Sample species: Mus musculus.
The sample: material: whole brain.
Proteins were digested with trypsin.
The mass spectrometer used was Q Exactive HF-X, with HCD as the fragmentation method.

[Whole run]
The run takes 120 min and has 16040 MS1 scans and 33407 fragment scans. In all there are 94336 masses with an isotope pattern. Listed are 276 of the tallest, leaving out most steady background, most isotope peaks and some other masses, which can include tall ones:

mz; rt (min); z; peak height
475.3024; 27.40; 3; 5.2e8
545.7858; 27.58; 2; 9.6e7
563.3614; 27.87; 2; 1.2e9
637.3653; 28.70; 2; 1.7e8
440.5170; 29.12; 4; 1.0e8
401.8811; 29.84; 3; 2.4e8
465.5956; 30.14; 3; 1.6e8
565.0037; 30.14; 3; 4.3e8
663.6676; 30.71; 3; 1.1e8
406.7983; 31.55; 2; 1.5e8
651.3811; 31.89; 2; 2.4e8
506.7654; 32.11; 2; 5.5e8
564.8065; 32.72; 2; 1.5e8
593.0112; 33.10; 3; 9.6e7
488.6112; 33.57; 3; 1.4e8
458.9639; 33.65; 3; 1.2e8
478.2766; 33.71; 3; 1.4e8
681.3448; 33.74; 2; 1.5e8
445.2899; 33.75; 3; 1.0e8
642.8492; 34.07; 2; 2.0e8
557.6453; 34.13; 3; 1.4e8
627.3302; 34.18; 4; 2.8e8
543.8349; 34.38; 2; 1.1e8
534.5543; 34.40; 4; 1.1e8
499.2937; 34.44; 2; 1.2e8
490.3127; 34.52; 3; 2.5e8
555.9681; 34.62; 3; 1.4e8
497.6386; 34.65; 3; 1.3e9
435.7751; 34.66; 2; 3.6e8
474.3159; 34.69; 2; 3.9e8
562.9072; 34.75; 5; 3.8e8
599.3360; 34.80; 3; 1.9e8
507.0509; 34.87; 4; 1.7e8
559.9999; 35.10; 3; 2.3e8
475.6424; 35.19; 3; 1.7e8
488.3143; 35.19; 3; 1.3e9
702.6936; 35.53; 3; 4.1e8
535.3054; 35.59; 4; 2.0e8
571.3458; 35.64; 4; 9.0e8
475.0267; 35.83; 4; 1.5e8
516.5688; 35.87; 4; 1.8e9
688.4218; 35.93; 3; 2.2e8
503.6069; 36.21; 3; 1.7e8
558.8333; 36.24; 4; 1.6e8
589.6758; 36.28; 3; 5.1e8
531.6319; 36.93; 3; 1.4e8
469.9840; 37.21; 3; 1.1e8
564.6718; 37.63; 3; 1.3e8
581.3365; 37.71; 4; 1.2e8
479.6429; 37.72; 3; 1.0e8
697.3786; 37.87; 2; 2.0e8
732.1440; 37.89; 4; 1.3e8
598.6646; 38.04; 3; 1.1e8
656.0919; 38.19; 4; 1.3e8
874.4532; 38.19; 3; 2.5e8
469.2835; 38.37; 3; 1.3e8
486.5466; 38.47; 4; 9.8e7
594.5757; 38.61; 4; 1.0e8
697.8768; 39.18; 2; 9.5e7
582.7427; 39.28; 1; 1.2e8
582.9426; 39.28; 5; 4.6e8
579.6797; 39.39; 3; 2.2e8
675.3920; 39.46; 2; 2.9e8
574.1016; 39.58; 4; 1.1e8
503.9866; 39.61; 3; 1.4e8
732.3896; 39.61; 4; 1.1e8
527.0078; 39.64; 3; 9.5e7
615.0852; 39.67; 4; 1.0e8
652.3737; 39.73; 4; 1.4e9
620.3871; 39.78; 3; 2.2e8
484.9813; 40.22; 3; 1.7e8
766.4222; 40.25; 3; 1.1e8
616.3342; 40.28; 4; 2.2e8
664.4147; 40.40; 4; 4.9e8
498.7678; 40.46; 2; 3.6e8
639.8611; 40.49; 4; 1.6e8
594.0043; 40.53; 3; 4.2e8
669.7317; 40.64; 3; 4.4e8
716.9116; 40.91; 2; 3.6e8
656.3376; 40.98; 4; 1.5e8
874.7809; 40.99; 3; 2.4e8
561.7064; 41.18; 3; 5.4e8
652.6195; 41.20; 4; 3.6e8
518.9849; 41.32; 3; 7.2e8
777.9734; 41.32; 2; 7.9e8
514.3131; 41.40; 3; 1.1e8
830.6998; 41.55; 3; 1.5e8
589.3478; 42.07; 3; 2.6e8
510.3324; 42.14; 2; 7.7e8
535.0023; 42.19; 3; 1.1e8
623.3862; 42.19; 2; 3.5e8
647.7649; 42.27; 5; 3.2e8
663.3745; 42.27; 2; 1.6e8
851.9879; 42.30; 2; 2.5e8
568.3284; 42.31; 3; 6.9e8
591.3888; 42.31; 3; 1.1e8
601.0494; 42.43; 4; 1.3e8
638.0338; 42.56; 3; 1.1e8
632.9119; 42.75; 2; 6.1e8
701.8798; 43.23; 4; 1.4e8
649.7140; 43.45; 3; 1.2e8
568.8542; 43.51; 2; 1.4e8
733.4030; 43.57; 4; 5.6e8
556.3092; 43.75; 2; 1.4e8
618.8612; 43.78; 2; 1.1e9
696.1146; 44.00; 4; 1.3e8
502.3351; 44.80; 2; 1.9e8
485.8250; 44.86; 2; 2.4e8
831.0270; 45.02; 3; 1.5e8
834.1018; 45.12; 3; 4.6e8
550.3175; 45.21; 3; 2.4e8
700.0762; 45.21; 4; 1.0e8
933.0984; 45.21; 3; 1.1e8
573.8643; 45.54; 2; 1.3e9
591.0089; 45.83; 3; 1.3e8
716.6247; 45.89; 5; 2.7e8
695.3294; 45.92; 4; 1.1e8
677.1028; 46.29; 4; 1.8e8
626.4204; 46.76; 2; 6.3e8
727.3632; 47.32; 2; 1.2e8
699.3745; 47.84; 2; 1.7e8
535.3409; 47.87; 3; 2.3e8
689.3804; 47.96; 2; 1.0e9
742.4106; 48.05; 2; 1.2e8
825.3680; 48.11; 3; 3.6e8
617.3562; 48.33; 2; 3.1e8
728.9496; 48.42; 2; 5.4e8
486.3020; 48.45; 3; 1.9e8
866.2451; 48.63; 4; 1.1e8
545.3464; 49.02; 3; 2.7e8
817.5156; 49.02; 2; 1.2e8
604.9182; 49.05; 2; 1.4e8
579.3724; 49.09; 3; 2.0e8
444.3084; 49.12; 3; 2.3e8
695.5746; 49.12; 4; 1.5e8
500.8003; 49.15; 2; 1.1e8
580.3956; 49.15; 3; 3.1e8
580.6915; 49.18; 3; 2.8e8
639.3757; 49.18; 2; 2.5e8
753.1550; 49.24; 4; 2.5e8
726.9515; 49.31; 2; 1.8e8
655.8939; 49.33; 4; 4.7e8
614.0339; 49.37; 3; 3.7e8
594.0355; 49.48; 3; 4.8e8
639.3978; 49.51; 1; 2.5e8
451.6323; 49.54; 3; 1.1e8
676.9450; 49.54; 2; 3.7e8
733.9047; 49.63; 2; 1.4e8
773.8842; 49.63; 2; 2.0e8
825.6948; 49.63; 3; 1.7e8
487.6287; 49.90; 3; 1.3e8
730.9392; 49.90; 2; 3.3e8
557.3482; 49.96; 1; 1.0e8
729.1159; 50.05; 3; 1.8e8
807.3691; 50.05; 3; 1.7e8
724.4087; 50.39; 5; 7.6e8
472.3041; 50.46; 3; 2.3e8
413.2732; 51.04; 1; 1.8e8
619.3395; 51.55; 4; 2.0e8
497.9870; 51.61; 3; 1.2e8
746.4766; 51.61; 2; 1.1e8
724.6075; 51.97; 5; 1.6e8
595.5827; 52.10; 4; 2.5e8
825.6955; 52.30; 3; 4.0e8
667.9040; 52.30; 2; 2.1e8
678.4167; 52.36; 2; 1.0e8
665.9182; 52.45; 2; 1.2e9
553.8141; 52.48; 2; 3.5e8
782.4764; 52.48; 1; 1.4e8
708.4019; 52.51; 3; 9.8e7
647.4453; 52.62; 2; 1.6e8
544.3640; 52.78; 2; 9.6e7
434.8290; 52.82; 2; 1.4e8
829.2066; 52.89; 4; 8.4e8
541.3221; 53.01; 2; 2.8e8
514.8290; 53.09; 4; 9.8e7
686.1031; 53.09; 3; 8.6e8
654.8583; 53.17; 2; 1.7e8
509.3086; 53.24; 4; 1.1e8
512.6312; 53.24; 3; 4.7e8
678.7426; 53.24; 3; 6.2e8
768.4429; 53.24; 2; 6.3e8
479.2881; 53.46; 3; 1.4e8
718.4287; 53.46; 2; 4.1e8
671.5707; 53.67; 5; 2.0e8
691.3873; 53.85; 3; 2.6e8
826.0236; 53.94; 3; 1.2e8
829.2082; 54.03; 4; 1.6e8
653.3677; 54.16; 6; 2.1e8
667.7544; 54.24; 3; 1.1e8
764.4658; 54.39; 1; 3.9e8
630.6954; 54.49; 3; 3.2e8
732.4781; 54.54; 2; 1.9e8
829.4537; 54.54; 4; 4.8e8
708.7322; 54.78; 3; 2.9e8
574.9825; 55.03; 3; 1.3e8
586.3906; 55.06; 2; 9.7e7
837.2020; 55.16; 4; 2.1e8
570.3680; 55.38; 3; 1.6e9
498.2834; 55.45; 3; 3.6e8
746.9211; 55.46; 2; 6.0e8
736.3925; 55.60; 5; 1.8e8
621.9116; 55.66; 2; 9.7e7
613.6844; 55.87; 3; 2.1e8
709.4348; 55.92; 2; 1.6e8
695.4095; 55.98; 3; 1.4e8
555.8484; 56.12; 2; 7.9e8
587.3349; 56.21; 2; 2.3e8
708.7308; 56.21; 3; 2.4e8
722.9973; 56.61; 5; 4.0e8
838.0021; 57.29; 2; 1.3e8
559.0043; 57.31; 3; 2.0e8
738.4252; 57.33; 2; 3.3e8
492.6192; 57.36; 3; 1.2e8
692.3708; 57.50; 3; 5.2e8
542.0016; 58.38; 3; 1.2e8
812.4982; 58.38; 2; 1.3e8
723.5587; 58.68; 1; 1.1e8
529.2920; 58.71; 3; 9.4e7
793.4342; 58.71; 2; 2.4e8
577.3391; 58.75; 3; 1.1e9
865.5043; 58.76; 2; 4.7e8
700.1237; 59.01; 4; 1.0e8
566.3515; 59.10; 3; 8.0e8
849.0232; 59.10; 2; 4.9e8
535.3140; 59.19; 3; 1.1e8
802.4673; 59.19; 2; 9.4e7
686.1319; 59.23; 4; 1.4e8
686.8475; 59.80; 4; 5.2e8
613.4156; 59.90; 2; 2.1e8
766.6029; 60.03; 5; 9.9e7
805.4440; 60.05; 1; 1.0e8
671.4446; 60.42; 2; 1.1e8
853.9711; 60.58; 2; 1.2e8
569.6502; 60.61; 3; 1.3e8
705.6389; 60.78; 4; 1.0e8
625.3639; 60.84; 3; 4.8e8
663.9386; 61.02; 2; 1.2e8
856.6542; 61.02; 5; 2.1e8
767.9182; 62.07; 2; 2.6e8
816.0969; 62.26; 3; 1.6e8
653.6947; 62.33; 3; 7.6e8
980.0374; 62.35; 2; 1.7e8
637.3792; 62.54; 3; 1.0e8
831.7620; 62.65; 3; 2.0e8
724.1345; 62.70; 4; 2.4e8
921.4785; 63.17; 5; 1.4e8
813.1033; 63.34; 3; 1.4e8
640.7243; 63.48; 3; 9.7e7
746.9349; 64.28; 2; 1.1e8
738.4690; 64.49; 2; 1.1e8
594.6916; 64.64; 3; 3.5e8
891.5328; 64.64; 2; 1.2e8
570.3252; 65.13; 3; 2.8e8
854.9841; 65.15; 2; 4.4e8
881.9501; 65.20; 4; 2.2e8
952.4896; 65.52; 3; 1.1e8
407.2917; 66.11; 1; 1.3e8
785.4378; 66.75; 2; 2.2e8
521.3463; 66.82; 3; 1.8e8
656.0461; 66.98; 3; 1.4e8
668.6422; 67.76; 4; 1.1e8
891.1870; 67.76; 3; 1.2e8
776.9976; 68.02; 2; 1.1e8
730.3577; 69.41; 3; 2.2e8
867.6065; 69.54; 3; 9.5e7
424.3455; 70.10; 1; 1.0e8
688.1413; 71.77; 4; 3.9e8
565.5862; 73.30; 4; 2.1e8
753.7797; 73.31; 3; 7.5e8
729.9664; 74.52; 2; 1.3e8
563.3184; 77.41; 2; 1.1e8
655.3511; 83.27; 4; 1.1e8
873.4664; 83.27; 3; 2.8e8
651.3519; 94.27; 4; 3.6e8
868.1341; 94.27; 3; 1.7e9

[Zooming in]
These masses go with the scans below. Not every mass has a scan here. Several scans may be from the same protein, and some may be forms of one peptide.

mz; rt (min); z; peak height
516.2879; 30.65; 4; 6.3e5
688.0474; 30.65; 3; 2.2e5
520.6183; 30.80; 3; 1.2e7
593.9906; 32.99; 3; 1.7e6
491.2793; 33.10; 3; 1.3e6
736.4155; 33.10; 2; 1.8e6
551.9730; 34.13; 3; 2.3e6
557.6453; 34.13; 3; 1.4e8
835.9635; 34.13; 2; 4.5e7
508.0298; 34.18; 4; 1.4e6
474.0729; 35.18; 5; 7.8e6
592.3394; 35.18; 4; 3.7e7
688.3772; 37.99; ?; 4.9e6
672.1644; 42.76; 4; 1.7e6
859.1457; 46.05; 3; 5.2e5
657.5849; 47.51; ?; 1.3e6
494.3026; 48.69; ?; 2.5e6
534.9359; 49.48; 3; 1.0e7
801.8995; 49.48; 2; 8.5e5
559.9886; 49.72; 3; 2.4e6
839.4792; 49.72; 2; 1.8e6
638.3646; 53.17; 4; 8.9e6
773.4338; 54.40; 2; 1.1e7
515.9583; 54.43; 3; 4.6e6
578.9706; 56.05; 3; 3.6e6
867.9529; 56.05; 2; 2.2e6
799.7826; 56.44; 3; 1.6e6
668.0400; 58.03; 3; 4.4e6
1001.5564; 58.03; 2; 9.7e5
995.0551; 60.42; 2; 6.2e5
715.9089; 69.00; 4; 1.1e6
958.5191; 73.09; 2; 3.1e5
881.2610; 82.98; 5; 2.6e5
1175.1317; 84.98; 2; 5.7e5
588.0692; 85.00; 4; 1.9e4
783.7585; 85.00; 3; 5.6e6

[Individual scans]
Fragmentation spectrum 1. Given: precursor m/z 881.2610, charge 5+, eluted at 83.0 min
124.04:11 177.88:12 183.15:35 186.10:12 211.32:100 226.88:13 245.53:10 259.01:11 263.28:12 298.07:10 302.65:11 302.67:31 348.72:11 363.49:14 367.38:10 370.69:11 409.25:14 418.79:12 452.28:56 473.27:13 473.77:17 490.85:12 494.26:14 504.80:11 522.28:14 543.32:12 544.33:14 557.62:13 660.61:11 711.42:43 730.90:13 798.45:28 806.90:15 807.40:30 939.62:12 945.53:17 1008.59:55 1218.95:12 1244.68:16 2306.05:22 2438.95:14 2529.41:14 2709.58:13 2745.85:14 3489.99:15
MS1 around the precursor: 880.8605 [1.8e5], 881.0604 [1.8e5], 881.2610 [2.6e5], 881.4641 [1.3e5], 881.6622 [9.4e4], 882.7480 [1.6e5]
Identified fragments: 543.32 y5; 711.42 y7 +PA; 798.45 y8 +S; 1008.59 y10 +PL; 504.80 y10^2; 452.28 b1 +[TMTpro]-F; 945.53 b6; 1244.68 b9 +VAE; 494.26 internal-PPGLE; 544.33 y5 13C
Peptide matches:
1) [TMTpro]-FPPGLEVAEQSSGELGPGNEPAAHSLWDLTPLSPAPLASR with an M+3 precursor | 50%
2) [TMTpro]-FPPGLEVAEQSSGELGPGN[Deamidated]EPAAHSLWDLTPLSPAPLASR with an M+2 precursor | 5%
3) something unlisted | 45%

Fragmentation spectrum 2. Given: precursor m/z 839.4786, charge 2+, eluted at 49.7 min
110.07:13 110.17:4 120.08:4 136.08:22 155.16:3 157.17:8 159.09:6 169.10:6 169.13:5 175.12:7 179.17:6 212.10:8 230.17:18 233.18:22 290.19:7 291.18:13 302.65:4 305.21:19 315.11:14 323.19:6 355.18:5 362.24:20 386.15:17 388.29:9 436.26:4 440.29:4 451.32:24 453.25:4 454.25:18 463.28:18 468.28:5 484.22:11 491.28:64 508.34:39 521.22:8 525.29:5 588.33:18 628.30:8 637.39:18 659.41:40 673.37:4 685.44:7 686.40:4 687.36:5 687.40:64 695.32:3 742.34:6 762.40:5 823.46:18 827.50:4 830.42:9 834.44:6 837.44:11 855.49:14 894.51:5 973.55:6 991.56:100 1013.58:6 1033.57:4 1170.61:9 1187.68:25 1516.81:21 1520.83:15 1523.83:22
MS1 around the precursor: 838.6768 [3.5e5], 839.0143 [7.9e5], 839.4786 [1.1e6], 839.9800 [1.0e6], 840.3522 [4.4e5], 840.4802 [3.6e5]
Identified fragments: 451.32 y1 +K[TMTpro]; 508.34 y2 +G; 637.39 y3 +E; 823.46 y4 +W; 894.51 y5 +A; 991.56 y6 +P; 1187.68 y8 +PV; 362.24 b1 +[TMTpro]-G; 491.28 b2 +E; 588.33 b3 +P; 687.40 b4 +V; 855.49 b6 +PA; 1170.61 b8 +WE; 973.55 y6-18; 463.28 a2; 659.41 a4; 827.50 a6; 169.10 internal-PA; 355.18 internal-PAW; 454.25 internal-VPAW; 484.22 internal-PAWE; 159.09 immonium W; 305.21 intact tag
Peptide matches:
1) [TMTpro]-GEPVPAWEGK[TMTpro] | 99%

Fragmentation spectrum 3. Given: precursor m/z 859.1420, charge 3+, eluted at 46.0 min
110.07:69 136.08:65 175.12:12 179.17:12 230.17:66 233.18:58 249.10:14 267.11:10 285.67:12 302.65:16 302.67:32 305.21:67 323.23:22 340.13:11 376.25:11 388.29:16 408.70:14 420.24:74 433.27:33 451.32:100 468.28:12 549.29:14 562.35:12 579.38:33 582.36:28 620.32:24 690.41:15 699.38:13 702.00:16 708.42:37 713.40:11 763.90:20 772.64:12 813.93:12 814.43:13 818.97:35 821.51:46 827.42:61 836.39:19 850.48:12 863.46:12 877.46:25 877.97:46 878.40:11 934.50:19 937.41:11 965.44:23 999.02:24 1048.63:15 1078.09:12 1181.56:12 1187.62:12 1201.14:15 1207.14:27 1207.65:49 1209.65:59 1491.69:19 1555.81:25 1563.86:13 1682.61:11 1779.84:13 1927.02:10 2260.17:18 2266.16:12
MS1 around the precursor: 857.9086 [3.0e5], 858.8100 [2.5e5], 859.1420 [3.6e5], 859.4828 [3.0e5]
Identified fragments: 451.32 y1 +K[TMTpro]; 579.38 y2 +Q; 708.42 y3 +E; 821.51 y4 +L; 1048.63 y6 +QV; 1078.09 y13^2; 420.24 b1 +[TMTpro]-D; 549.29 b2 +E; 620.32 b3 +A; 836.39 b5 +SE; 965.44 b6 +E; 699.38 b7^2 +K[TMTpro]; 763.90 b8^2 +E; 877.46 b10^2 +QV; 562.35 y2-17; 690.41 y3-18; 305.21 intact tag; 877.97 b10^2 13C
Peptide matches:
1) [TMTpro]-DEASEEK[TMTpro]EQVLEQK[TMTpro] with an M+1 precursor | 90%

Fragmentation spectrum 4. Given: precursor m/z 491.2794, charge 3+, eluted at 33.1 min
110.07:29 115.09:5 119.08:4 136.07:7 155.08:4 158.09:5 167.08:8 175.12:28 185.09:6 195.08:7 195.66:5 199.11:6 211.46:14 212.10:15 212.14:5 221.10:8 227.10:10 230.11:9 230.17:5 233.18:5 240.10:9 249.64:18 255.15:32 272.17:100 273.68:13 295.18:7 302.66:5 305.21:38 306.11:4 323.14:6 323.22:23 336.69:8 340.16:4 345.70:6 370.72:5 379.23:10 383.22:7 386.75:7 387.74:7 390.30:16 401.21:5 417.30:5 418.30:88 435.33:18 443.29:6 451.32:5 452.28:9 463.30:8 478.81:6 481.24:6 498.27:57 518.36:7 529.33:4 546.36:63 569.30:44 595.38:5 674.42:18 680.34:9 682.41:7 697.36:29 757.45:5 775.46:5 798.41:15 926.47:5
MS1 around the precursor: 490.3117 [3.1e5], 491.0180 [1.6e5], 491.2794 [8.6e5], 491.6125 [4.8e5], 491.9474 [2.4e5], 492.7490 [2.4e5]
Identified fragments: 175.12 y1 +R; 272.17 y2 +P; 401.21 y3 +E; 498.27 y4 +P; 249.64 y4^2; 569.30 y5 +A; 697.36 y6 +Q; 798.41 y7 +T; 926.47 y8 +Q; 418.30 b1 +[TMTpro]-L; 546.36 b2 +Q; 674.42 b3 +Q; 775.46 b4 +T; 158.09 y1-17; 255.15 y2-17; 481.24 y4-17; 680.34 y6-17; 529.33 b2-17; 757.45 b4-18; 390.30 a1; 518.36 a2; 199.11 internal-PE-28; 212.10 internal-QT-18; 227.10 internal-PE; 230.11 internal-QT; 305.21 intact tag
Peptide matches:
1) [TMTpro]-LQQTQAPEPR | 99%

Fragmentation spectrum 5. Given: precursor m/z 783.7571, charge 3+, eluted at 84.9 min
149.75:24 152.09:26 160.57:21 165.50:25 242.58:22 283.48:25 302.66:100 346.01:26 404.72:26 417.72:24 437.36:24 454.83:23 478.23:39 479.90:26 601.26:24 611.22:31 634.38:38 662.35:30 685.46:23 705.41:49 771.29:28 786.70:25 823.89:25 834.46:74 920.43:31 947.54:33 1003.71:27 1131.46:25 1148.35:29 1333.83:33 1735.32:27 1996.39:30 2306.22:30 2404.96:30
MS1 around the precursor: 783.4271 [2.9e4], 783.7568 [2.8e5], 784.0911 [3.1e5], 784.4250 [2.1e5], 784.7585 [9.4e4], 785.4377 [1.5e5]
Identified fragments: 478.23 y4; 662.35 y6 +LA; 920.43 y8 +EE; 634.38 b3 +[TMTpro]-SLE; 705.41 b4 +A; 834.46 b5 +E; 947.54 b6 +I
Peptide matches:
1) [TMTpro]-SLEAEILQLQEELASSER | 90%

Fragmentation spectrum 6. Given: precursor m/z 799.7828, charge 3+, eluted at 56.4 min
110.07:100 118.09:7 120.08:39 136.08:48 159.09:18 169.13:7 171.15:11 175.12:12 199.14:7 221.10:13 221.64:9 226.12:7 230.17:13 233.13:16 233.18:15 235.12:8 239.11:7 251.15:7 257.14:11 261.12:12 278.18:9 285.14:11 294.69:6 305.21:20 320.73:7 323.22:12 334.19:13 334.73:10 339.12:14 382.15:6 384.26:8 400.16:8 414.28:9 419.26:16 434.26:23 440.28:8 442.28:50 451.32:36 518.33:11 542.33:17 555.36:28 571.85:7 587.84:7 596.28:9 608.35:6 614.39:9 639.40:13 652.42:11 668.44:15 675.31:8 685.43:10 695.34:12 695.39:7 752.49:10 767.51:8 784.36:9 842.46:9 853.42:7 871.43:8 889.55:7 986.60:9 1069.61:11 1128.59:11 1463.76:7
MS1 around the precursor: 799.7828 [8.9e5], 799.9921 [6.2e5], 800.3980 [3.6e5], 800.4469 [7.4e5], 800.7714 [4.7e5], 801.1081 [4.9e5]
Identified fragments: 451.32 y1 +K[TMTpro]; 639.40 y3 +ST; 752.49 y4 +L; 889.55 y5 +H; 986.60 y6 +P; 542.33 y7^2 +P; 434.26 b1 +[TMTpro]-E; 1128.59 b9; 110.07 immonium H; 159.09 immonium W; 305.21 intact tag
Peptide matches:
1) [TMTpro]-EPPLGASGDWPPHLSTK[TMTpro] | 90%

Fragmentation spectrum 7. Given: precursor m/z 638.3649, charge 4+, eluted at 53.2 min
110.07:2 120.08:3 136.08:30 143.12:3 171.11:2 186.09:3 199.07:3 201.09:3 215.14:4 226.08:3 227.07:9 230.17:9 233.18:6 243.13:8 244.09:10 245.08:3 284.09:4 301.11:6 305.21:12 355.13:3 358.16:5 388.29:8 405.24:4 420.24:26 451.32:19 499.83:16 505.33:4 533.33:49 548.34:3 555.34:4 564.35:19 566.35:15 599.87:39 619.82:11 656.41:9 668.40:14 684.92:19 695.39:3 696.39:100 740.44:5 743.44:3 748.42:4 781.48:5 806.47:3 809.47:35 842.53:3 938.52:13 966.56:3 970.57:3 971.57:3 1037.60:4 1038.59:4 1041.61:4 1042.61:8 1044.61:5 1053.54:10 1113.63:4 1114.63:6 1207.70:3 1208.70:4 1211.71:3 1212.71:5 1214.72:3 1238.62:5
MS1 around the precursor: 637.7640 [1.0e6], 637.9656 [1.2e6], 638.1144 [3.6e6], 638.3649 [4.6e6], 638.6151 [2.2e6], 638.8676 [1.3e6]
Identified fragments: 451.32 y1 +K[TMTpro]; 566.35 y2 +D; 499.83 y3^2 +K[TMTpro]; 564.35 y4^2 +E; 599.87 y5^2 +A; 656.41 y6^2 +L; 684.92 y7^2 +G; 806.47 y9^2 +DQ; 420.24 b1 +[TMTpro]-D; 533.33 b2 +L; 696.39 b3 +Y; 809.47 b4 +L; 938.52 b5 +E; 1053.54 b6 +D; 1238.62 b8 +QG; 548.34 y2-18; 555.34 y4-18^2; 740.44 y8-17^2; 505.33 a2; 668.40 a3; 781.48 a4; 143.12 internal-GL-28; 171.11 internal-GL; 186.09 internal-QG; 201.09 internal-AE; 215.14 internal-LE-28; 227.07 internal-ED-18; 243.13 internal-LE; 244.09 internal-DQ; 245.08 internal-ED; 301.11 internal-DQG; 358.16 internal-LED; 748.42 internal-AEK[TMTpro]D; 136.08 immonium Y; 305.21 intact tag
Peptide matches:
1) [TMTpro]-DLYLEDQGLAEK[TMTpro]DK[TMTpro] with an M+1 precursor | 99%

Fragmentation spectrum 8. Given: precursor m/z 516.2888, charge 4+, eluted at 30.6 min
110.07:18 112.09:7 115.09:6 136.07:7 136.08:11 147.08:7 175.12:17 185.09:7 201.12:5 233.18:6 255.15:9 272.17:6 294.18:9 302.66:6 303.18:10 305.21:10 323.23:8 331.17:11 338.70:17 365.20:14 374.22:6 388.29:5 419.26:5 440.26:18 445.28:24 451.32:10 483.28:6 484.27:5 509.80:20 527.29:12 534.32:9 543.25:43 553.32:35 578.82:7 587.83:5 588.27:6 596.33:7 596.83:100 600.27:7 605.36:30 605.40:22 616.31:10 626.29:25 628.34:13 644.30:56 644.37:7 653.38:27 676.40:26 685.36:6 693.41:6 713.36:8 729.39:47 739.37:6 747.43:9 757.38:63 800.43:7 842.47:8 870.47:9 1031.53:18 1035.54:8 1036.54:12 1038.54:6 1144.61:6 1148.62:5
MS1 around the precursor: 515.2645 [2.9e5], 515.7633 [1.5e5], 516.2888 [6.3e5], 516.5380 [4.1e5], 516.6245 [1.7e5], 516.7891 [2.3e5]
Identified fragments: 451.32 y1 +K[TMTpro]; 605.40 y3 +PG; 445.28 y5^2 +QR; 509.80 y6^2 +E; 553.32 y7^2 +S; 596.83 y8^2 +S; 653.38 y9^2 +L; 331.17 b3 +SSR; 543.25 b5 +PD; 644.30 b6 +T; 757.38 b7 +L; 870.47 b8 +L; 587.83 y8-18^2; 644.37 y9-18^2; 626.29 b6-18; 739.37 b7-18; 147.08 a2; 616.31 a6; 729.39 a7; 842.47 a8; 201.12 internal-LS; 112.09 immonium R-17; 305.21 intact tag
Peptide matches:
1) SSRPDTLLSSEQRPGK[TMTpro] | 99%

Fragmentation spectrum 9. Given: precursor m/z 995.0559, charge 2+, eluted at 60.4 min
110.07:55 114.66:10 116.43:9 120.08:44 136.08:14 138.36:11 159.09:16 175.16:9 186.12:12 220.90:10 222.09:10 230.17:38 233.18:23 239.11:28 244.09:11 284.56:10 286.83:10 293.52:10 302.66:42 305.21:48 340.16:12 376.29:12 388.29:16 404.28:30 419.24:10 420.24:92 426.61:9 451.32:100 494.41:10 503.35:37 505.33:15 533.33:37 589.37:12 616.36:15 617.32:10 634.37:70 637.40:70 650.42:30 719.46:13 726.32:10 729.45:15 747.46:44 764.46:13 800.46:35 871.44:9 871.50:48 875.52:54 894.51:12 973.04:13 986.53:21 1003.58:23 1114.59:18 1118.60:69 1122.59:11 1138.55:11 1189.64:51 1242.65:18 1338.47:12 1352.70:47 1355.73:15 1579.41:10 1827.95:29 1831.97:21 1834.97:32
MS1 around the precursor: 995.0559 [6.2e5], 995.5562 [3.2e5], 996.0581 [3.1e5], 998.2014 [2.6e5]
Identified fragments: 451.32 y1 +K[TMTpro]; 637.40 y2 +W; 800.46 y3 +Y; 871.50 y4 +A; 986.53 y5 +D; 1114.59 y6 +Q; 1242.65 y7 +Q; 1355.73 y8 +L; 420.24 b1 +[TMTpro]-D; 533.33 b2 +I; 634.37 b3 +T; 747.46 b4 +L; 875.52 b5 +Q; 1003.58 b6 +Q; 1118.60 b7 +D; 1189.64 b8 +A; 1352.70 b9 +Y; 616.36 b3-18; 729.45 b4-18; 505.33 a2; 719.46 a4; 244.09 internal-QD; 136.08 immonium Y; 159.09 immonium W; 305.21 intact tag
Peptide matches:
1) [TMTpro]-DITLQQDAYWK[TMTpro] | 99%

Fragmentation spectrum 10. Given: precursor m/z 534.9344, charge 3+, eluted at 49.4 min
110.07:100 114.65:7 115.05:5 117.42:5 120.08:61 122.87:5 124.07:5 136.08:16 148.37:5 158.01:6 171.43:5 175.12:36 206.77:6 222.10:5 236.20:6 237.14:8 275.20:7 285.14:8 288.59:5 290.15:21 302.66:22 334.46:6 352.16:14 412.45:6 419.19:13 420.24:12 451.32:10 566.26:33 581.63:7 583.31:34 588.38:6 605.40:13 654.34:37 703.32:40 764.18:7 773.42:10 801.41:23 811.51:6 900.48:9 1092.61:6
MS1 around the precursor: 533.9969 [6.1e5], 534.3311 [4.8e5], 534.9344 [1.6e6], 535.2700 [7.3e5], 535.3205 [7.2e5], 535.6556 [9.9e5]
Identified fragments: 175.12 y1 +R; 290.15 y2 +D; 419.19 y3 +E; 566.26 y4 +F; 703.32 y5 +H; 352.16 y5^2; 420.24 b1 +[TMTpro]-D; 583.31 b2 +Y; 654.34 b3 +A; 801.41 b4 +F; 900.48 b5 +V; 773.42 a4; 237.14 internal-VH; 285.14 internal-HF; 110.07 immonium H; 120.08 immonium F; 136.08 immonium Y
Peptide matches:
1) [TMTpro]-DYAFVHFEDR | 99%

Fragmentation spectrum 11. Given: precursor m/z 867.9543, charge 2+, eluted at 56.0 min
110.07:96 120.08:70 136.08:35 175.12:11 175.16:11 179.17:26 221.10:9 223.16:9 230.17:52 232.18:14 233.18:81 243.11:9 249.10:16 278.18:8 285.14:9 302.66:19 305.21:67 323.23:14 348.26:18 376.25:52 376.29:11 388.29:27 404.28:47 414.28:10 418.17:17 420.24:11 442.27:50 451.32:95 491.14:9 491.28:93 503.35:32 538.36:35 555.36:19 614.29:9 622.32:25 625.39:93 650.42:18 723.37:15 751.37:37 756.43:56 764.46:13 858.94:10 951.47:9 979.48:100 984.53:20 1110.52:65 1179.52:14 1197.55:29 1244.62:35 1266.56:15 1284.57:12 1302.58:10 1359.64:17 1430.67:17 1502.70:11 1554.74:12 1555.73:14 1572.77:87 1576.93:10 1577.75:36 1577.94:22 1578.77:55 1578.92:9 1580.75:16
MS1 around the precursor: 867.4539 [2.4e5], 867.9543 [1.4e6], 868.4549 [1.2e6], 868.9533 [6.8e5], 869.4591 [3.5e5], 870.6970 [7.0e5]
Identified fragments: 451.32 y1 +K[TMTpro]; 538.36 y2 +S; 625.39 y3 +S; 756.43 y4 +M; 1244.62 y8; 376.25 b1 +[TMTpro]-A; 491.28 b2 +D; 622.32 b3 +M; 751.37 b4 +E; 979.48 b6 +DL; 1110.52 b7 +M; 1197.55 b8 +S; 1284.57 b9 +S; 1266.56 b9-18; 348.26 a1; 723.37 a4; 951.47 a6; 858.94 prec-18^2; 491.14 internal-DMED; 305.21 intact tag
Peptide matches:
1) [TMTpro]-ADMEDLMSSK[TMTpro] | 99%

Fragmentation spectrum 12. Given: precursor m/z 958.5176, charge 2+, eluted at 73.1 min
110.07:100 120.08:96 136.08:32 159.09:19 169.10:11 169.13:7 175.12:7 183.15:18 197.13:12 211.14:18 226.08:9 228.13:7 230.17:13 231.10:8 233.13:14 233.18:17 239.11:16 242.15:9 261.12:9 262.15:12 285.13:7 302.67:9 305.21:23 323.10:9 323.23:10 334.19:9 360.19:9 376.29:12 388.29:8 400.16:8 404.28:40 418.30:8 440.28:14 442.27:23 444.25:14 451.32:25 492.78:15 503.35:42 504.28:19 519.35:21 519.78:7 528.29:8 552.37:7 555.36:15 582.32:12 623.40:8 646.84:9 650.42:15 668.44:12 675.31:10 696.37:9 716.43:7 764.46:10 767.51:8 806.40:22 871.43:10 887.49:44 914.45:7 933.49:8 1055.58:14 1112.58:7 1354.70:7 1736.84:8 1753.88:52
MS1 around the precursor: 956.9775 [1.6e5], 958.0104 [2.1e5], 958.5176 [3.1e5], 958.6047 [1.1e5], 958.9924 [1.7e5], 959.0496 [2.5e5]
Identified fragments: 175.12 y1 +R; 262.15 y2 +S; 504.28 y4 +LE; 933.49 b5; 110.07 immonium H; 305.21 intact tag
Peptide matches:
1) [TMTpro]-QELEEILHDLESR with an M+1 precursor | 35%
2) something unlisted | 65%

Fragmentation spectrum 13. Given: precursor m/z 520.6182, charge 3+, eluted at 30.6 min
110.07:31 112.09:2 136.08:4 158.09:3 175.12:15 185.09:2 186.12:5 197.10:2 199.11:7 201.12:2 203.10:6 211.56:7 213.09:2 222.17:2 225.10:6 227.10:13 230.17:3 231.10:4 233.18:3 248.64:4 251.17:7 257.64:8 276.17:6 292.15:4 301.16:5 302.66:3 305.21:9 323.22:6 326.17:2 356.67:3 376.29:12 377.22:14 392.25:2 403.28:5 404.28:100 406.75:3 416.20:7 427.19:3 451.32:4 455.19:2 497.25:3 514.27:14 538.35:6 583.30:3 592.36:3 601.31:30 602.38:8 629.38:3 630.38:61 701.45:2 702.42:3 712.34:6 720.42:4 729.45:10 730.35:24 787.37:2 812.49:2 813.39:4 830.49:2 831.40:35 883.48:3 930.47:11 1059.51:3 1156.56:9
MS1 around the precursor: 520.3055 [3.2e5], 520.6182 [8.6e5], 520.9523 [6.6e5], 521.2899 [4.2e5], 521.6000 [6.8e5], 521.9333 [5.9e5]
Identified fragments: 175.12 y1 +R; 276.17 y2 +T; 377.22 y3 +T; 514.27 y4 +H; 257.64 y4^2; 601.31 y5 +S; 301.16 y5^2; 730.35 y6 +E; 831.40 y7 +T; 416.20 y7^2; 930.47 y8 +V; 1059.51 y9 +E; 1156.56 y10 +P; 404.28 b1 +[TMTpro]-V; 630.38 b3 +PE; 729.45 b4 +V; 830.49 b5 +T; 158.09 y1-17; 497.25 y4-17; 248.64 y4-18^2; 583.30 y5-18; 292.15 y5-18^2; 712.34 y6-18; 356.67 y6-18^2; 813.39 y7-18; 812.49 b5-18; 376.29 a1; 602.38 a3; 701.45 a4; 185.09 internal-TT-18; 197.10 internal-SH-28; 199.11 internal-PE-28; 201.12 internal-VT; 203.10 internal-TT; 213.09 internal-TE-18; 225.10 internal-SH; 227.10 internal-PE; 231.10 internal-TE; 326.17 internal-PEV; 427.19 internal-SHTT; 455.19 internal-TESH; 110.07 immonium H; 112.09 immonium R-17; 305.21 intact tag
Peptide matches:
1) [TMTpro]-VPEVTESHTTR | 99%

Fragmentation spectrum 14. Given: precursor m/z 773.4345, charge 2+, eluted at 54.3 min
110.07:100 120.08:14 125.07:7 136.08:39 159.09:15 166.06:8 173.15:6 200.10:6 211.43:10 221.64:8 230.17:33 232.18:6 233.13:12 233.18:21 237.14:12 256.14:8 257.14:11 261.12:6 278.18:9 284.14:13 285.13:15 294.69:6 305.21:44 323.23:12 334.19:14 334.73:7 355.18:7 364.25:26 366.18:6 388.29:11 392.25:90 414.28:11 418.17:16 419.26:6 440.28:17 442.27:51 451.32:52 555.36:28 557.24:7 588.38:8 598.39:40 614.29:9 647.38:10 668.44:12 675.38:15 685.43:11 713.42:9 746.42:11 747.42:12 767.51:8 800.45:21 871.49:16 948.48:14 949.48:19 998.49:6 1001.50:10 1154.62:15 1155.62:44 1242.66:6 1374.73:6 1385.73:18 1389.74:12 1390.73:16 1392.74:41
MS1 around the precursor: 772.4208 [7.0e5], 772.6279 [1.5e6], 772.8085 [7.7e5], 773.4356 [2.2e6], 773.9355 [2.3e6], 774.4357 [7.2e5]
Identified fragments: 451.32 y1 +K[TMTpro]; 598.39 y2 +F; 713.42 y3 +D; 800.45 y4 +S; 871.49 y5 +A; 1154.62 y7 +PW; 392.25 b1 +[TMTpro]-S; 675.38 b3 +PW; 746.42 b4 +A; 948.48 b6 +SD; 364.25 a1; 647.38 a3; 355.18 internal-PWA; 557.24 internal-PWASD; 120.08 immonium F; 159.09 immonium W; 305.21 intact tag
Peptide matches:
1) [TMTpro]-SPWASDFK[TMTpro] | 99%

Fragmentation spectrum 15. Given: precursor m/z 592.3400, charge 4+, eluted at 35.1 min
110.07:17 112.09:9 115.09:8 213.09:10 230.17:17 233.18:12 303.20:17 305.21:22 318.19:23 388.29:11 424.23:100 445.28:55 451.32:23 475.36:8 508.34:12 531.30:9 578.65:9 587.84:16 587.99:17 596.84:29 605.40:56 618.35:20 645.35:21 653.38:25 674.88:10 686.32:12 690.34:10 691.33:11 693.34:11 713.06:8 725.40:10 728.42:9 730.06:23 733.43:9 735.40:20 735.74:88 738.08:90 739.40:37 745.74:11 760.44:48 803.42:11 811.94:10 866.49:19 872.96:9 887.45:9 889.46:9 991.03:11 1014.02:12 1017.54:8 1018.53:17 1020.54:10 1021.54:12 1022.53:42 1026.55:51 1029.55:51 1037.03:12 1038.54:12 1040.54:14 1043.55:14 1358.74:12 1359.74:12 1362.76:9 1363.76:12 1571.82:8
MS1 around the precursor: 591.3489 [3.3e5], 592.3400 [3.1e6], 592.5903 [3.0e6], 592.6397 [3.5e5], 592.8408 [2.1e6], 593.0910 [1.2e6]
Against scan 8, this peptide measures about 304.20 Da heavier. Recurring here: scan 8's y1, y3, y5^2, y8^2 and y9^2.
Identified fragments: 451.32 y1 +K[TMTpro]; 508.34 y2 +G; 605.40 y3 +P; 303.20 y3^2; 445.28 y5^2 +QR; 596.84 y8^2 +SSE; 653.38 y9^2 +L; 760.44 y11^2 +TL; 866.49 y13^2 +PD; 318.19 b3^2 +[TMTpro]-SSR; 424.23 b5^2 +PD; 531.30 b7^2 +TL; 587.84 b8^2 +L; 674.88 b10^2 +SS; 739.40 b11^2 +E; 803.42 b12^2 +Q; 587.99 b13^3 +R; 618.35 b3-17; 872.96 b13-17^2; 213.09 internal-PD; 112.09 immonium R-17; 305.21 intact tag
Peptide matches:
1) [TMTpro]-SSRPDTLLSSEQRPGK[TMTpro] | 99%

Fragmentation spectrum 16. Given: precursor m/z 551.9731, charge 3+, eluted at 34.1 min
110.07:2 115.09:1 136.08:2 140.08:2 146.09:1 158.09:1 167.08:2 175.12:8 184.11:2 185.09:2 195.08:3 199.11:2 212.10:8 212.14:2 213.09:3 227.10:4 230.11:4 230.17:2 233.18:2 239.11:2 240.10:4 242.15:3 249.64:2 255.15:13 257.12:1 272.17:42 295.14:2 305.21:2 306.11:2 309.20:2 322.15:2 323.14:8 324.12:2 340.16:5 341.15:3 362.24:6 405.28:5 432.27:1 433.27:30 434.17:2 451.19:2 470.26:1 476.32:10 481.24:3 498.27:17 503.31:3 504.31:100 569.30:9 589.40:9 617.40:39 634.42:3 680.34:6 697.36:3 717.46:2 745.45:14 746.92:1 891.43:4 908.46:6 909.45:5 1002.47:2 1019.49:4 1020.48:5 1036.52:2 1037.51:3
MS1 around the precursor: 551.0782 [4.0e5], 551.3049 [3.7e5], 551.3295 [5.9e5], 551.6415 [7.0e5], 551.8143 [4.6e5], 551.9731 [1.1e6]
Relative to scan 4, this peptide measures about 182.08 Da heavier. Recurring here: that scan's y1, y2, y4, y4^2, y5 and y6.
Identified fragments: 175.12 y1 +R; 272.17 y2 +P; 498.27 y4 +PE; 249.64 y4^2; 569.30 y5 +A; 697.36 y6 +Q; 909.45 y8 +Q[Ammonia-loss]T; 1037.51 y9 +Q; 362.24 b1 +[TMTpro]-G; 433.27 b2 +A; 504.31 b3 +A; 617.40 b4 +L; 745.45 b5 +Q; 158.09 y1-17; 255.15 y2-17; 481.24 y4-17; 680.34 y6-17; 891.43 y8-18; 1019.49 y9-18; 1020.48 y9-17; 405.28 a2; 476.32 a3; 589.40 a4; 717.46 a5; 185.09 internal-Q[Ammonia-loss]T-28; 195.08 internal-Q[Ammonia-loss]T-18; 199.11 internal-PE-28; 212.10 internal-QQ[Ammonia-loss]-28; 213.09 internal-Q[Ammonia-loss]T; 227.10 internal-PE; 230.11 internal-TQ; 240.10 internal-QQ[Ammonia-loss]; 242.15 internal-LQ; 323.14 internal-QQ[Ammonia-loss]T-18; 341.15 internal-QQ[Ammonia-loss]T; 305.21 intact tag
Peptide matches:
1) [TMTpro]-GAALQQ[Ammonia-loss]TQAPEPR | 65%
2) [TMTpro]-GAALQQTQ[Ammonia-loss]APEPR | 5%
3) something unlisted | 30%

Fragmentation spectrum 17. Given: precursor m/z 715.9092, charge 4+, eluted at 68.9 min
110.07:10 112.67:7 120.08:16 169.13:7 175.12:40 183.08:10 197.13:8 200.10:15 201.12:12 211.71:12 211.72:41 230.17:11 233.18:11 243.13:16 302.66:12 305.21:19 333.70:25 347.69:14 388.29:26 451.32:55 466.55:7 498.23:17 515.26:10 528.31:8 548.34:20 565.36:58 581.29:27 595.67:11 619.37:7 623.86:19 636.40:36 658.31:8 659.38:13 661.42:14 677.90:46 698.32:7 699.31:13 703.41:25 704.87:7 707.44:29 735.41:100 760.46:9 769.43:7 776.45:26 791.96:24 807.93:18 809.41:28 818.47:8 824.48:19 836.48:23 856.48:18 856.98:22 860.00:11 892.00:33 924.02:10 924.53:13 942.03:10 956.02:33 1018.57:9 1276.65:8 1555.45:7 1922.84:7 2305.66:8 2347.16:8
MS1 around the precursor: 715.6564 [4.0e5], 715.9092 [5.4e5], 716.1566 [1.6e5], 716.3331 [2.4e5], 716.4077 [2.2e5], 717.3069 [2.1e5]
Identified fragments: 451.32 y1 +K[TMTpro]; 565.36 y2 +N; 636.40 y3 +A; 707.44 y4 +A; 836.48 y5 +E; 581.29 b2 +[TMTpro]-M[Oxidation]E; 809.41 b4 +ID; 677.90 b6^2 +LK[TMTpro]; 735.41 b7^2 +D; 791.96 b8^2 +L; 856.48 b9^2 +E; 892.00 b10^2 +A; 956.02 b11^2 +Q; 548.34 y2-17; 619.37 y3-17; 818.47 y5-18; 200.10 internal-AQ; 243.13 internal-EI; 661.42 internal-DLK[TMTpro]; 776.45 internal-DLK[TMTpro]D; 305.21 intact tag; 856.98 b9^2 13C
Peptide matches:
1) [TMTpro]-M[Oxidation]EIDLK[TMTpro]DLEAQIEAANK[TMTpro] with an M+1 precursor | 99%

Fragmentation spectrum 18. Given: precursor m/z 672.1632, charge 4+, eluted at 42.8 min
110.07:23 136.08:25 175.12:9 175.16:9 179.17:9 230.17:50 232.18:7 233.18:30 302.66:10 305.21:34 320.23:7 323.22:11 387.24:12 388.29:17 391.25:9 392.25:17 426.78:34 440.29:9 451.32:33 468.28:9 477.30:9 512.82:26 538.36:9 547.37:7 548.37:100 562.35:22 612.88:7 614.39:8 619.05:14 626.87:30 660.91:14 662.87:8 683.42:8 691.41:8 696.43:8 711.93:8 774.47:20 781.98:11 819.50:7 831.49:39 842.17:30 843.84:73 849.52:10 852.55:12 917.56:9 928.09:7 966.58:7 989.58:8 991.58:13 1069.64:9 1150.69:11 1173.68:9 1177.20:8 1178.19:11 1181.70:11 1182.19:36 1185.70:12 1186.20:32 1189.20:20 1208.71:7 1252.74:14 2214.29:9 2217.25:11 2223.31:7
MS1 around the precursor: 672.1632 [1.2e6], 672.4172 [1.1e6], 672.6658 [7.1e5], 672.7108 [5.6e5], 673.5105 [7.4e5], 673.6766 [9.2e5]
Identified fragments: 451.32 y1 +K[TMTpro]; 548.37 y2 +P; 774.47 y4 +PE; 831.49 y5 +G; 660.91 y7^2 +GK[TMTpro]; 781.98 y9^2 +EL; 917.56 y12^2 +TAV; 852.55 b2 +[TMTpro]-K[TMTpro]D; 426.78 b2^2; 477.30 b3^2 +T; 512.82 b4^2 +A; 562.35 b5^2 +V; 1252.74 b6 +E; 626.87 b6^2; 683.42 b7^2 +L; 711.93 b8^2 +G; 928.09 b9^2 +K[TMTpro]; 619.05 b9^3; 1069.64 b12^2 +GPE; 305.21 intact tag
Peptide matches:
1) [TMTpro]-K[TMTpro]DTAVELGK[TMTpro]GPEPK[TMTpro] | 99%

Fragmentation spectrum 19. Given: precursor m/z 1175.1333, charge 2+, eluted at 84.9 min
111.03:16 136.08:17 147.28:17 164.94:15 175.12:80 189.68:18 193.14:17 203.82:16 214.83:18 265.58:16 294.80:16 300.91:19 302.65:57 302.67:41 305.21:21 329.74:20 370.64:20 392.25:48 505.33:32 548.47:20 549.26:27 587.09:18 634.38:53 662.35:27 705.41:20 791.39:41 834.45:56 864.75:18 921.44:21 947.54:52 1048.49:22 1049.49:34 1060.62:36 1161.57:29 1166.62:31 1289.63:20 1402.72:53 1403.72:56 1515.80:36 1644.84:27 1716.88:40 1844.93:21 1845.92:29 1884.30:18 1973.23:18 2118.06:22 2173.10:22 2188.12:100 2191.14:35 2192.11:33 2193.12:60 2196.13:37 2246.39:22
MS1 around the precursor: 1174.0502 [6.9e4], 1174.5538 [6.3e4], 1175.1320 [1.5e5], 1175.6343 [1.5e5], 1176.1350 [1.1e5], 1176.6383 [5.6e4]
Same neutral mass as scan 5, in a different charge state and at about the same time. The peaks in common include scan 5's b3, b4, b5, b6 and y6.
Identified fragments: 175.12 y1 +R; 549.26 y5; 662.35 y6 +L; 791.39 y7 +E; 1048.49 y9 +QE; 1161.57 y10 +L; 1289.63 y11 +Q; 1402.72 y12 +L; 1515.80 y13 +I; 1644.84 y14 +E; 1844.93 y16 +EA; 392.25 b1 +[TMTpro]-S; 505.33 b2 +L; 634.38 b3 +E; 705.41 b4 +A; 834.45 b5 +E; 947.54 b6 +I; 1060.62 b7 +L; 1166.62 prec-17^2; 305.21 intact tag; 1403.72 y12 13C; 1845.92 y16 13C
Peptide matches:
1) [TMTpro]-SLEAEILQLQEELASSER | 99%

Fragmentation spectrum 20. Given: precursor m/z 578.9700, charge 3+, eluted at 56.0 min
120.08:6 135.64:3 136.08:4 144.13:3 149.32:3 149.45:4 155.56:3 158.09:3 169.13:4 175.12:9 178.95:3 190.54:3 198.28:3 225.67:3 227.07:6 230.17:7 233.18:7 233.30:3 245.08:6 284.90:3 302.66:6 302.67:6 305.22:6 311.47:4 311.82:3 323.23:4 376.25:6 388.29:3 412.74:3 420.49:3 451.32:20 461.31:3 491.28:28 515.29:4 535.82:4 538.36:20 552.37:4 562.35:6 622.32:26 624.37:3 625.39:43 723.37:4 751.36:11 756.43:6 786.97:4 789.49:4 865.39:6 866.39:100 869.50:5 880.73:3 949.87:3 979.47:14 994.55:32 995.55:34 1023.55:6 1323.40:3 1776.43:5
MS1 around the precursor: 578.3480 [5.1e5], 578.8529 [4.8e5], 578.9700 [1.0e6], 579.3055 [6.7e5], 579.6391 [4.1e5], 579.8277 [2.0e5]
Same neutral mass as scan 11, in a different charge state and at about the same time. Recurring here: that scan's b2, b3, b4, b6, y1, y2, y3 and y4.
Identified fragments: 451.32 y1 +K[TMTpro]; 538.36 y2 +S; 625.39 y3 +S; 756.43 y4 +M; 376.25 b1 +[TMTpro]-A; 491.28 b2 +D; 622.32 b3 +M; 751.36 b4 +E; 866.39 b5 +D; 979.47 b6 +L; 723.37 a4; 227.07 internal-ED-18; 245.08 internal-ED; 305.22 intact tag
Peptide matches:
1) [TMTpro]-ADMEDLMSSK[TMTpro] | 99%

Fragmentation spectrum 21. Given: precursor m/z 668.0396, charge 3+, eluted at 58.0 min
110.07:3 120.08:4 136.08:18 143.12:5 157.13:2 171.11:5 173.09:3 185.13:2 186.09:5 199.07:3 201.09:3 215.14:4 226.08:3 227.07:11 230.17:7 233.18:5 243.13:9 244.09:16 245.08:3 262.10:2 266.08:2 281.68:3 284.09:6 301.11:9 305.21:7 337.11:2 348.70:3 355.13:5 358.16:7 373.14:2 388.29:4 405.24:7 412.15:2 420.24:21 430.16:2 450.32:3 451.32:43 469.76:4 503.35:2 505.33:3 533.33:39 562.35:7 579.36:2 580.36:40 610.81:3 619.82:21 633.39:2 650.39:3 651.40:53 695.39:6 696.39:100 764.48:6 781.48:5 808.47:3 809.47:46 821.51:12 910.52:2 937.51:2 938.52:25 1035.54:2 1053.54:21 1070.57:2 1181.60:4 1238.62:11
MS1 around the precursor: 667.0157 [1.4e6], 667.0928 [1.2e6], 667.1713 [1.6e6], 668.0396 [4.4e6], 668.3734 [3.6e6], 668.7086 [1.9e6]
Identified fragments: 451.32 y1 +K[TMTpro]; 580.36 y2 +E; 651.40 y3 +A; 764.48 y4 +L; 821.51 y5 +G; 420.24 b1 +[TMTpro]-D; 533.33 b2 +L; 696.39 b3 +Y; 809.47 b4 +L; 938.52 b5 +E; 1053.54 b6 +D; 1181.60 b7 +Q; 1238.62 b8 +G; 562.35 y2-18; 281.68 y2-18^2; 633.39 y3-18; 1035.54 b6-18; 505.33 a2; 781.48 a4; 910.52 a5; 143.12 internal-GL-28; 157.13 internal-LA-28; 171.11 internal-GL; 173.09 internal-AE-28; 185.13 internal-LA; 186.09 internal-QG; 201.09 internal-AE; 215.14 internal-LE-28; 227.07 internal-ED-18; 243.13 internal-LE; 244.09 internal-DQ; 245.08 internal-ED; 301.11 internal-DQG; 355.13 internal-EDQ-18; 358.16 internal-LED; 373.14 internal-EDQ; 430.16 internal-EDQG; 136.08 immonium Y; 305.21 intact tag
Peptide matches:
1) [TMTpro]-DLYLEDQGLAEK[TMTpro] | 99%

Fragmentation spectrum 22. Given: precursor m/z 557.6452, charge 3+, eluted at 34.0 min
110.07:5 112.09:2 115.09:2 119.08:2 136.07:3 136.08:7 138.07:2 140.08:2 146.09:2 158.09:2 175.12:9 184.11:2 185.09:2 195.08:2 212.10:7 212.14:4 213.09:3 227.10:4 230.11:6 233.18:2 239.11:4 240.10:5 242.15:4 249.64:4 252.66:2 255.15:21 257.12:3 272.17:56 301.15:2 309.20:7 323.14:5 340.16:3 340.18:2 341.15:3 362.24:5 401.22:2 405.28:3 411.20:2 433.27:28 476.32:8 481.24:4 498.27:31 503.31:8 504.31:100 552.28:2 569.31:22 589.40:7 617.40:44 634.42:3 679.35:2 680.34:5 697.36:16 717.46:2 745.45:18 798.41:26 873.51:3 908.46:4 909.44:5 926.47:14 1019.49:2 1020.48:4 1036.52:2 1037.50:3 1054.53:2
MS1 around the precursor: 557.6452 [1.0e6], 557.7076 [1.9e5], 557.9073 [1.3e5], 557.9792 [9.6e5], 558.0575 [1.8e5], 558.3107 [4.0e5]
Compared with scan 4, this peptide measures about 199.10 Da heavier. The peaks in common include that scan's y2, y3, y4, y4^2, y5, y6, y7 and y8. Shifted by that mass: scan 4's b1 to 617.40 (b4 here), b2 to 745.45 (b5 here), b3 to 873.51 (b6 here).
Identified fragments: 175.12 y1 +R; 272.17 y2 +P; 401.22 y3 +E; 498.27 y4 +P; 249.64 y4^2; 569.31 y5 +A; 697.36 y6 +Q; 798.41 y7 +T; 926.47 y8 +Q; 1054.53 y9 +Q; 362.24 b1 +[TMTpro]-G; 433.27 b2 +A; 504.31 b3 +A; 617.40 b4 +L; 745.45 b5 +Q; 873.51 b6 +Q; 158.09 y1-17; 255.15 y2-17; 481.24 y4-17; 552.28 y5-17; 679.35 y6-18; 680.34 y6-17; 340.18 y6-18^2; 908.46 y8-18; 909.44 y8-17; 1036.52 y9-18; 1037.50 y9-17; 405.28 a2; 476.32 a3; 589.40 a4; 717.46 a5; 212.10 internal-QT-18; 227.10 internal-PE; 230.11 internal-QT; 242.15 internal-LQ; 257.12 internal-QQ; 301.15 internal-TQA; 112.09 immonium R-17
Peptide matches:
1) [TMTpro]-GAALQQTQAPEPR | 99%

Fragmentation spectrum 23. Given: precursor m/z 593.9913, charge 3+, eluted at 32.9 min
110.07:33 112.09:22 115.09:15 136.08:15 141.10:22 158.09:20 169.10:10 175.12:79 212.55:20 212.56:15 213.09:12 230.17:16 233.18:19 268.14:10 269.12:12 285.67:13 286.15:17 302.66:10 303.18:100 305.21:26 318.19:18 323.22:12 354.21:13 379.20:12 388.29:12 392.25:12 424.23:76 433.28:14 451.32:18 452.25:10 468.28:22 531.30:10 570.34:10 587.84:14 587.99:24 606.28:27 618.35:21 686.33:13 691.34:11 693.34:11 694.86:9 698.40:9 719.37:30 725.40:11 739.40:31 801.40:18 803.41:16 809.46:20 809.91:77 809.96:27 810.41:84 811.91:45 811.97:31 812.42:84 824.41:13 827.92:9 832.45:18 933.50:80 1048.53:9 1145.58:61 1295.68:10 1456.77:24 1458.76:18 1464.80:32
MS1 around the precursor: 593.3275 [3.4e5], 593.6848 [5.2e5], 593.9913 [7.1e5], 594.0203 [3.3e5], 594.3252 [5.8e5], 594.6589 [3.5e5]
Relative to scan 15, the neutral mass is about 586.38 Da lighter. Recurring here: that scan's b3^2, b5^2, b7^2, b8^2 and b11^2.
Identified fragments: 175.12 y1 +R; 303.18 y2 +Q; 606.28 y5 +SSE; 719.37 y6 +L; 832.45 y7 +L; 933.50 y8 +T; 1048.53 y9 +D; 1145.58 y10 +P; 694.86 y12^2 +SR; 392.25 b1 +[TMTpro]-S; 318.19 b3^2 +SR; 424.23 b5^2 +PD; 531.30 b7^2 +TL; 587.84 b8^2 +L; 739.40 b11^2 +SSE; 158.09 y1-17; 286.15 y2-17; 618.35 b3-17; 587.99 prec-18^3; 213.09 internal-PD; 112.09 immonium R-17; 305.21 intact tag
Peptide matches:
1) [TMTpro]-SSRPDTLLSSEQR | 99%

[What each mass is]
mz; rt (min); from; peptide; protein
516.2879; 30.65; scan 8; SSRPDTLLSSEQRPGK[TMTpro]; Map1a
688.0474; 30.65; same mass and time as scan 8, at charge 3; SSRPDTLLSSEQRPGK[TMTpro]; Map1a
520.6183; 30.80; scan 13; [TMTpro]-VPEVTESHTTR; Map1a
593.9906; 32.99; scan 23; [TMTpro]-SSRPDTLLSSEQR; Map1a
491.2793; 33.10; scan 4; [TMTpro]-LQQTQAPEPR; Map1a
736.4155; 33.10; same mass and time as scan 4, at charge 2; [TMTpro]-LQQTQAPEPR; Map1a
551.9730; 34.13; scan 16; [TMTpro]-GAALQQ[Ammonia-loss]TQAPEPR (uncertain); Map1a, if the peptide is right
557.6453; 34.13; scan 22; [TMTpro]-GAALQQTQAPEPR; Map1a
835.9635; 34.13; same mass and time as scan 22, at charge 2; [TMTpro]-GAALQQTQAPEPR; Map1a
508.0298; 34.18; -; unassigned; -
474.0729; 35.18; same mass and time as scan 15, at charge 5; [TMTpro]-SSRPDTLLSSEQRPGK[TMTpro]; Map1a
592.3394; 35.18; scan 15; [TMTpro]-SSRPDTLLSSEQRPGK[TMTpro]; Map1a
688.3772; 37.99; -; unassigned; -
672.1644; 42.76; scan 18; [TMTpro]-K[TMTpro]DTAVELGK[TMTpro]GPEPK[TMTpro]; Map1a
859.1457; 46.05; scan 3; [TMTpro]-DEASEEK[TMTpro]EQVLEQK[TMTpro] with an M+1 precursor; Map1a
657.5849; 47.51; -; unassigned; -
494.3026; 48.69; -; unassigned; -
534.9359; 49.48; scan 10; [TMTpro]-DYAFVHFEDR; Hnrnpr
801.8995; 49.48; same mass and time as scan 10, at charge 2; [TMTpro]-DYAFVHFEDR; Hnrnpr
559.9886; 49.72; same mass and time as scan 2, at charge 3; [TMTpro]-GEPVPAWEGK[TMTpro]; Map1a
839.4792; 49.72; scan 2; [TMTpro]-GEPVPAWEGK[TMTpro]; Map1a
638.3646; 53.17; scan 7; [TMTpro]-DLYLEDQGLAEK[TMTpro]DK[TMTpro] with an M+1 precursor; Map1a
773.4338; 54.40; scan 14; [TMTpro]-SPWASDFK[TMTpro]; Map1a
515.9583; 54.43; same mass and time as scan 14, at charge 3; [TMTpro]-SPWASDFK[TMTpro]; Map1a
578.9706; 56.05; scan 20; [TMTpro]-ADMEDLMSSK[TMTpro]; Myh10
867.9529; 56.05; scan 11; [TMTpro]-ADMEDLMSSK[TMTpro]; Myh10
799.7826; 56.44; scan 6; [TMTpro]-EPPLGASGDWPPHLSTK[TMTpro]; Map1a
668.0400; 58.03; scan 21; [TMTpro]-DLYLEDQGLAEK[TMTpro]; Map1a
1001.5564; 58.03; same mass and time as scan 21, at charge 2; [TMTpro]-DLYLEDQGLAEK[TMTpro]; Map1a
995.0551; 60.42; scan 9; [TMTpro]-DITLQQDAYWK[TMTpro]; Map1a
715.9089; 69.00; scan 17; [TMTpro]-M[Oxidation]EIDLK[TMTpro]DLEAQIEAANK[TMTpro] with an M+1 precursor; Myh10
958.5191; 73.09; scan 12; [TMTpro]-QELEEILHDLESR with an M+1 precursor (only a guess); Myh10, if the peptide is right
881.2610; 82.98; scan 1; [TMTpro]-FPPGLEVAEQSSGELGPGNEPAAHSLWDLTPLSPAPLASR with an M+3 precursor (uncertain); Map1a, if the peptide is right
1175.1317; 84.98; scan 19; [TMTpro]-SLEAEILQLQEELASSER; Myh10
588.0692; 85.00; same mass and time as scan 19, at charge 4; [TMTpro]-SLEAEILQLQEELASSER; Myh10
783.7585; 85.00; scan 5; [TMTpro]-SLEAEILQLQEELASSER; Myh10

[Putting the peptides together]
- Scans 2, 3, 4, 6, 7, 8, 9, 13, 14, 15, 18, 21, 22 and 23: 13 peptides of Microtubule-associated protein 1A (Map1a, Q9QYR6). These scans cover residues 1403-1416, 1419-1432, 1438-1450, 1513-1526, 1638-1647, 1660-1670, 1720-1727, 1905-1915, 1958-1974 and 2378-2393 of its 2776 residues. Scans 1 and 16 may belong here too.
- Scans 5, 11, 17, 19 and 20: 3 peptides of Myosin-10 (Myh10, Q61879). These scans cover residues 1511-1520, 1622-1638 and 1684-1701 of its 1976 residues. Scan 12 may belong here too.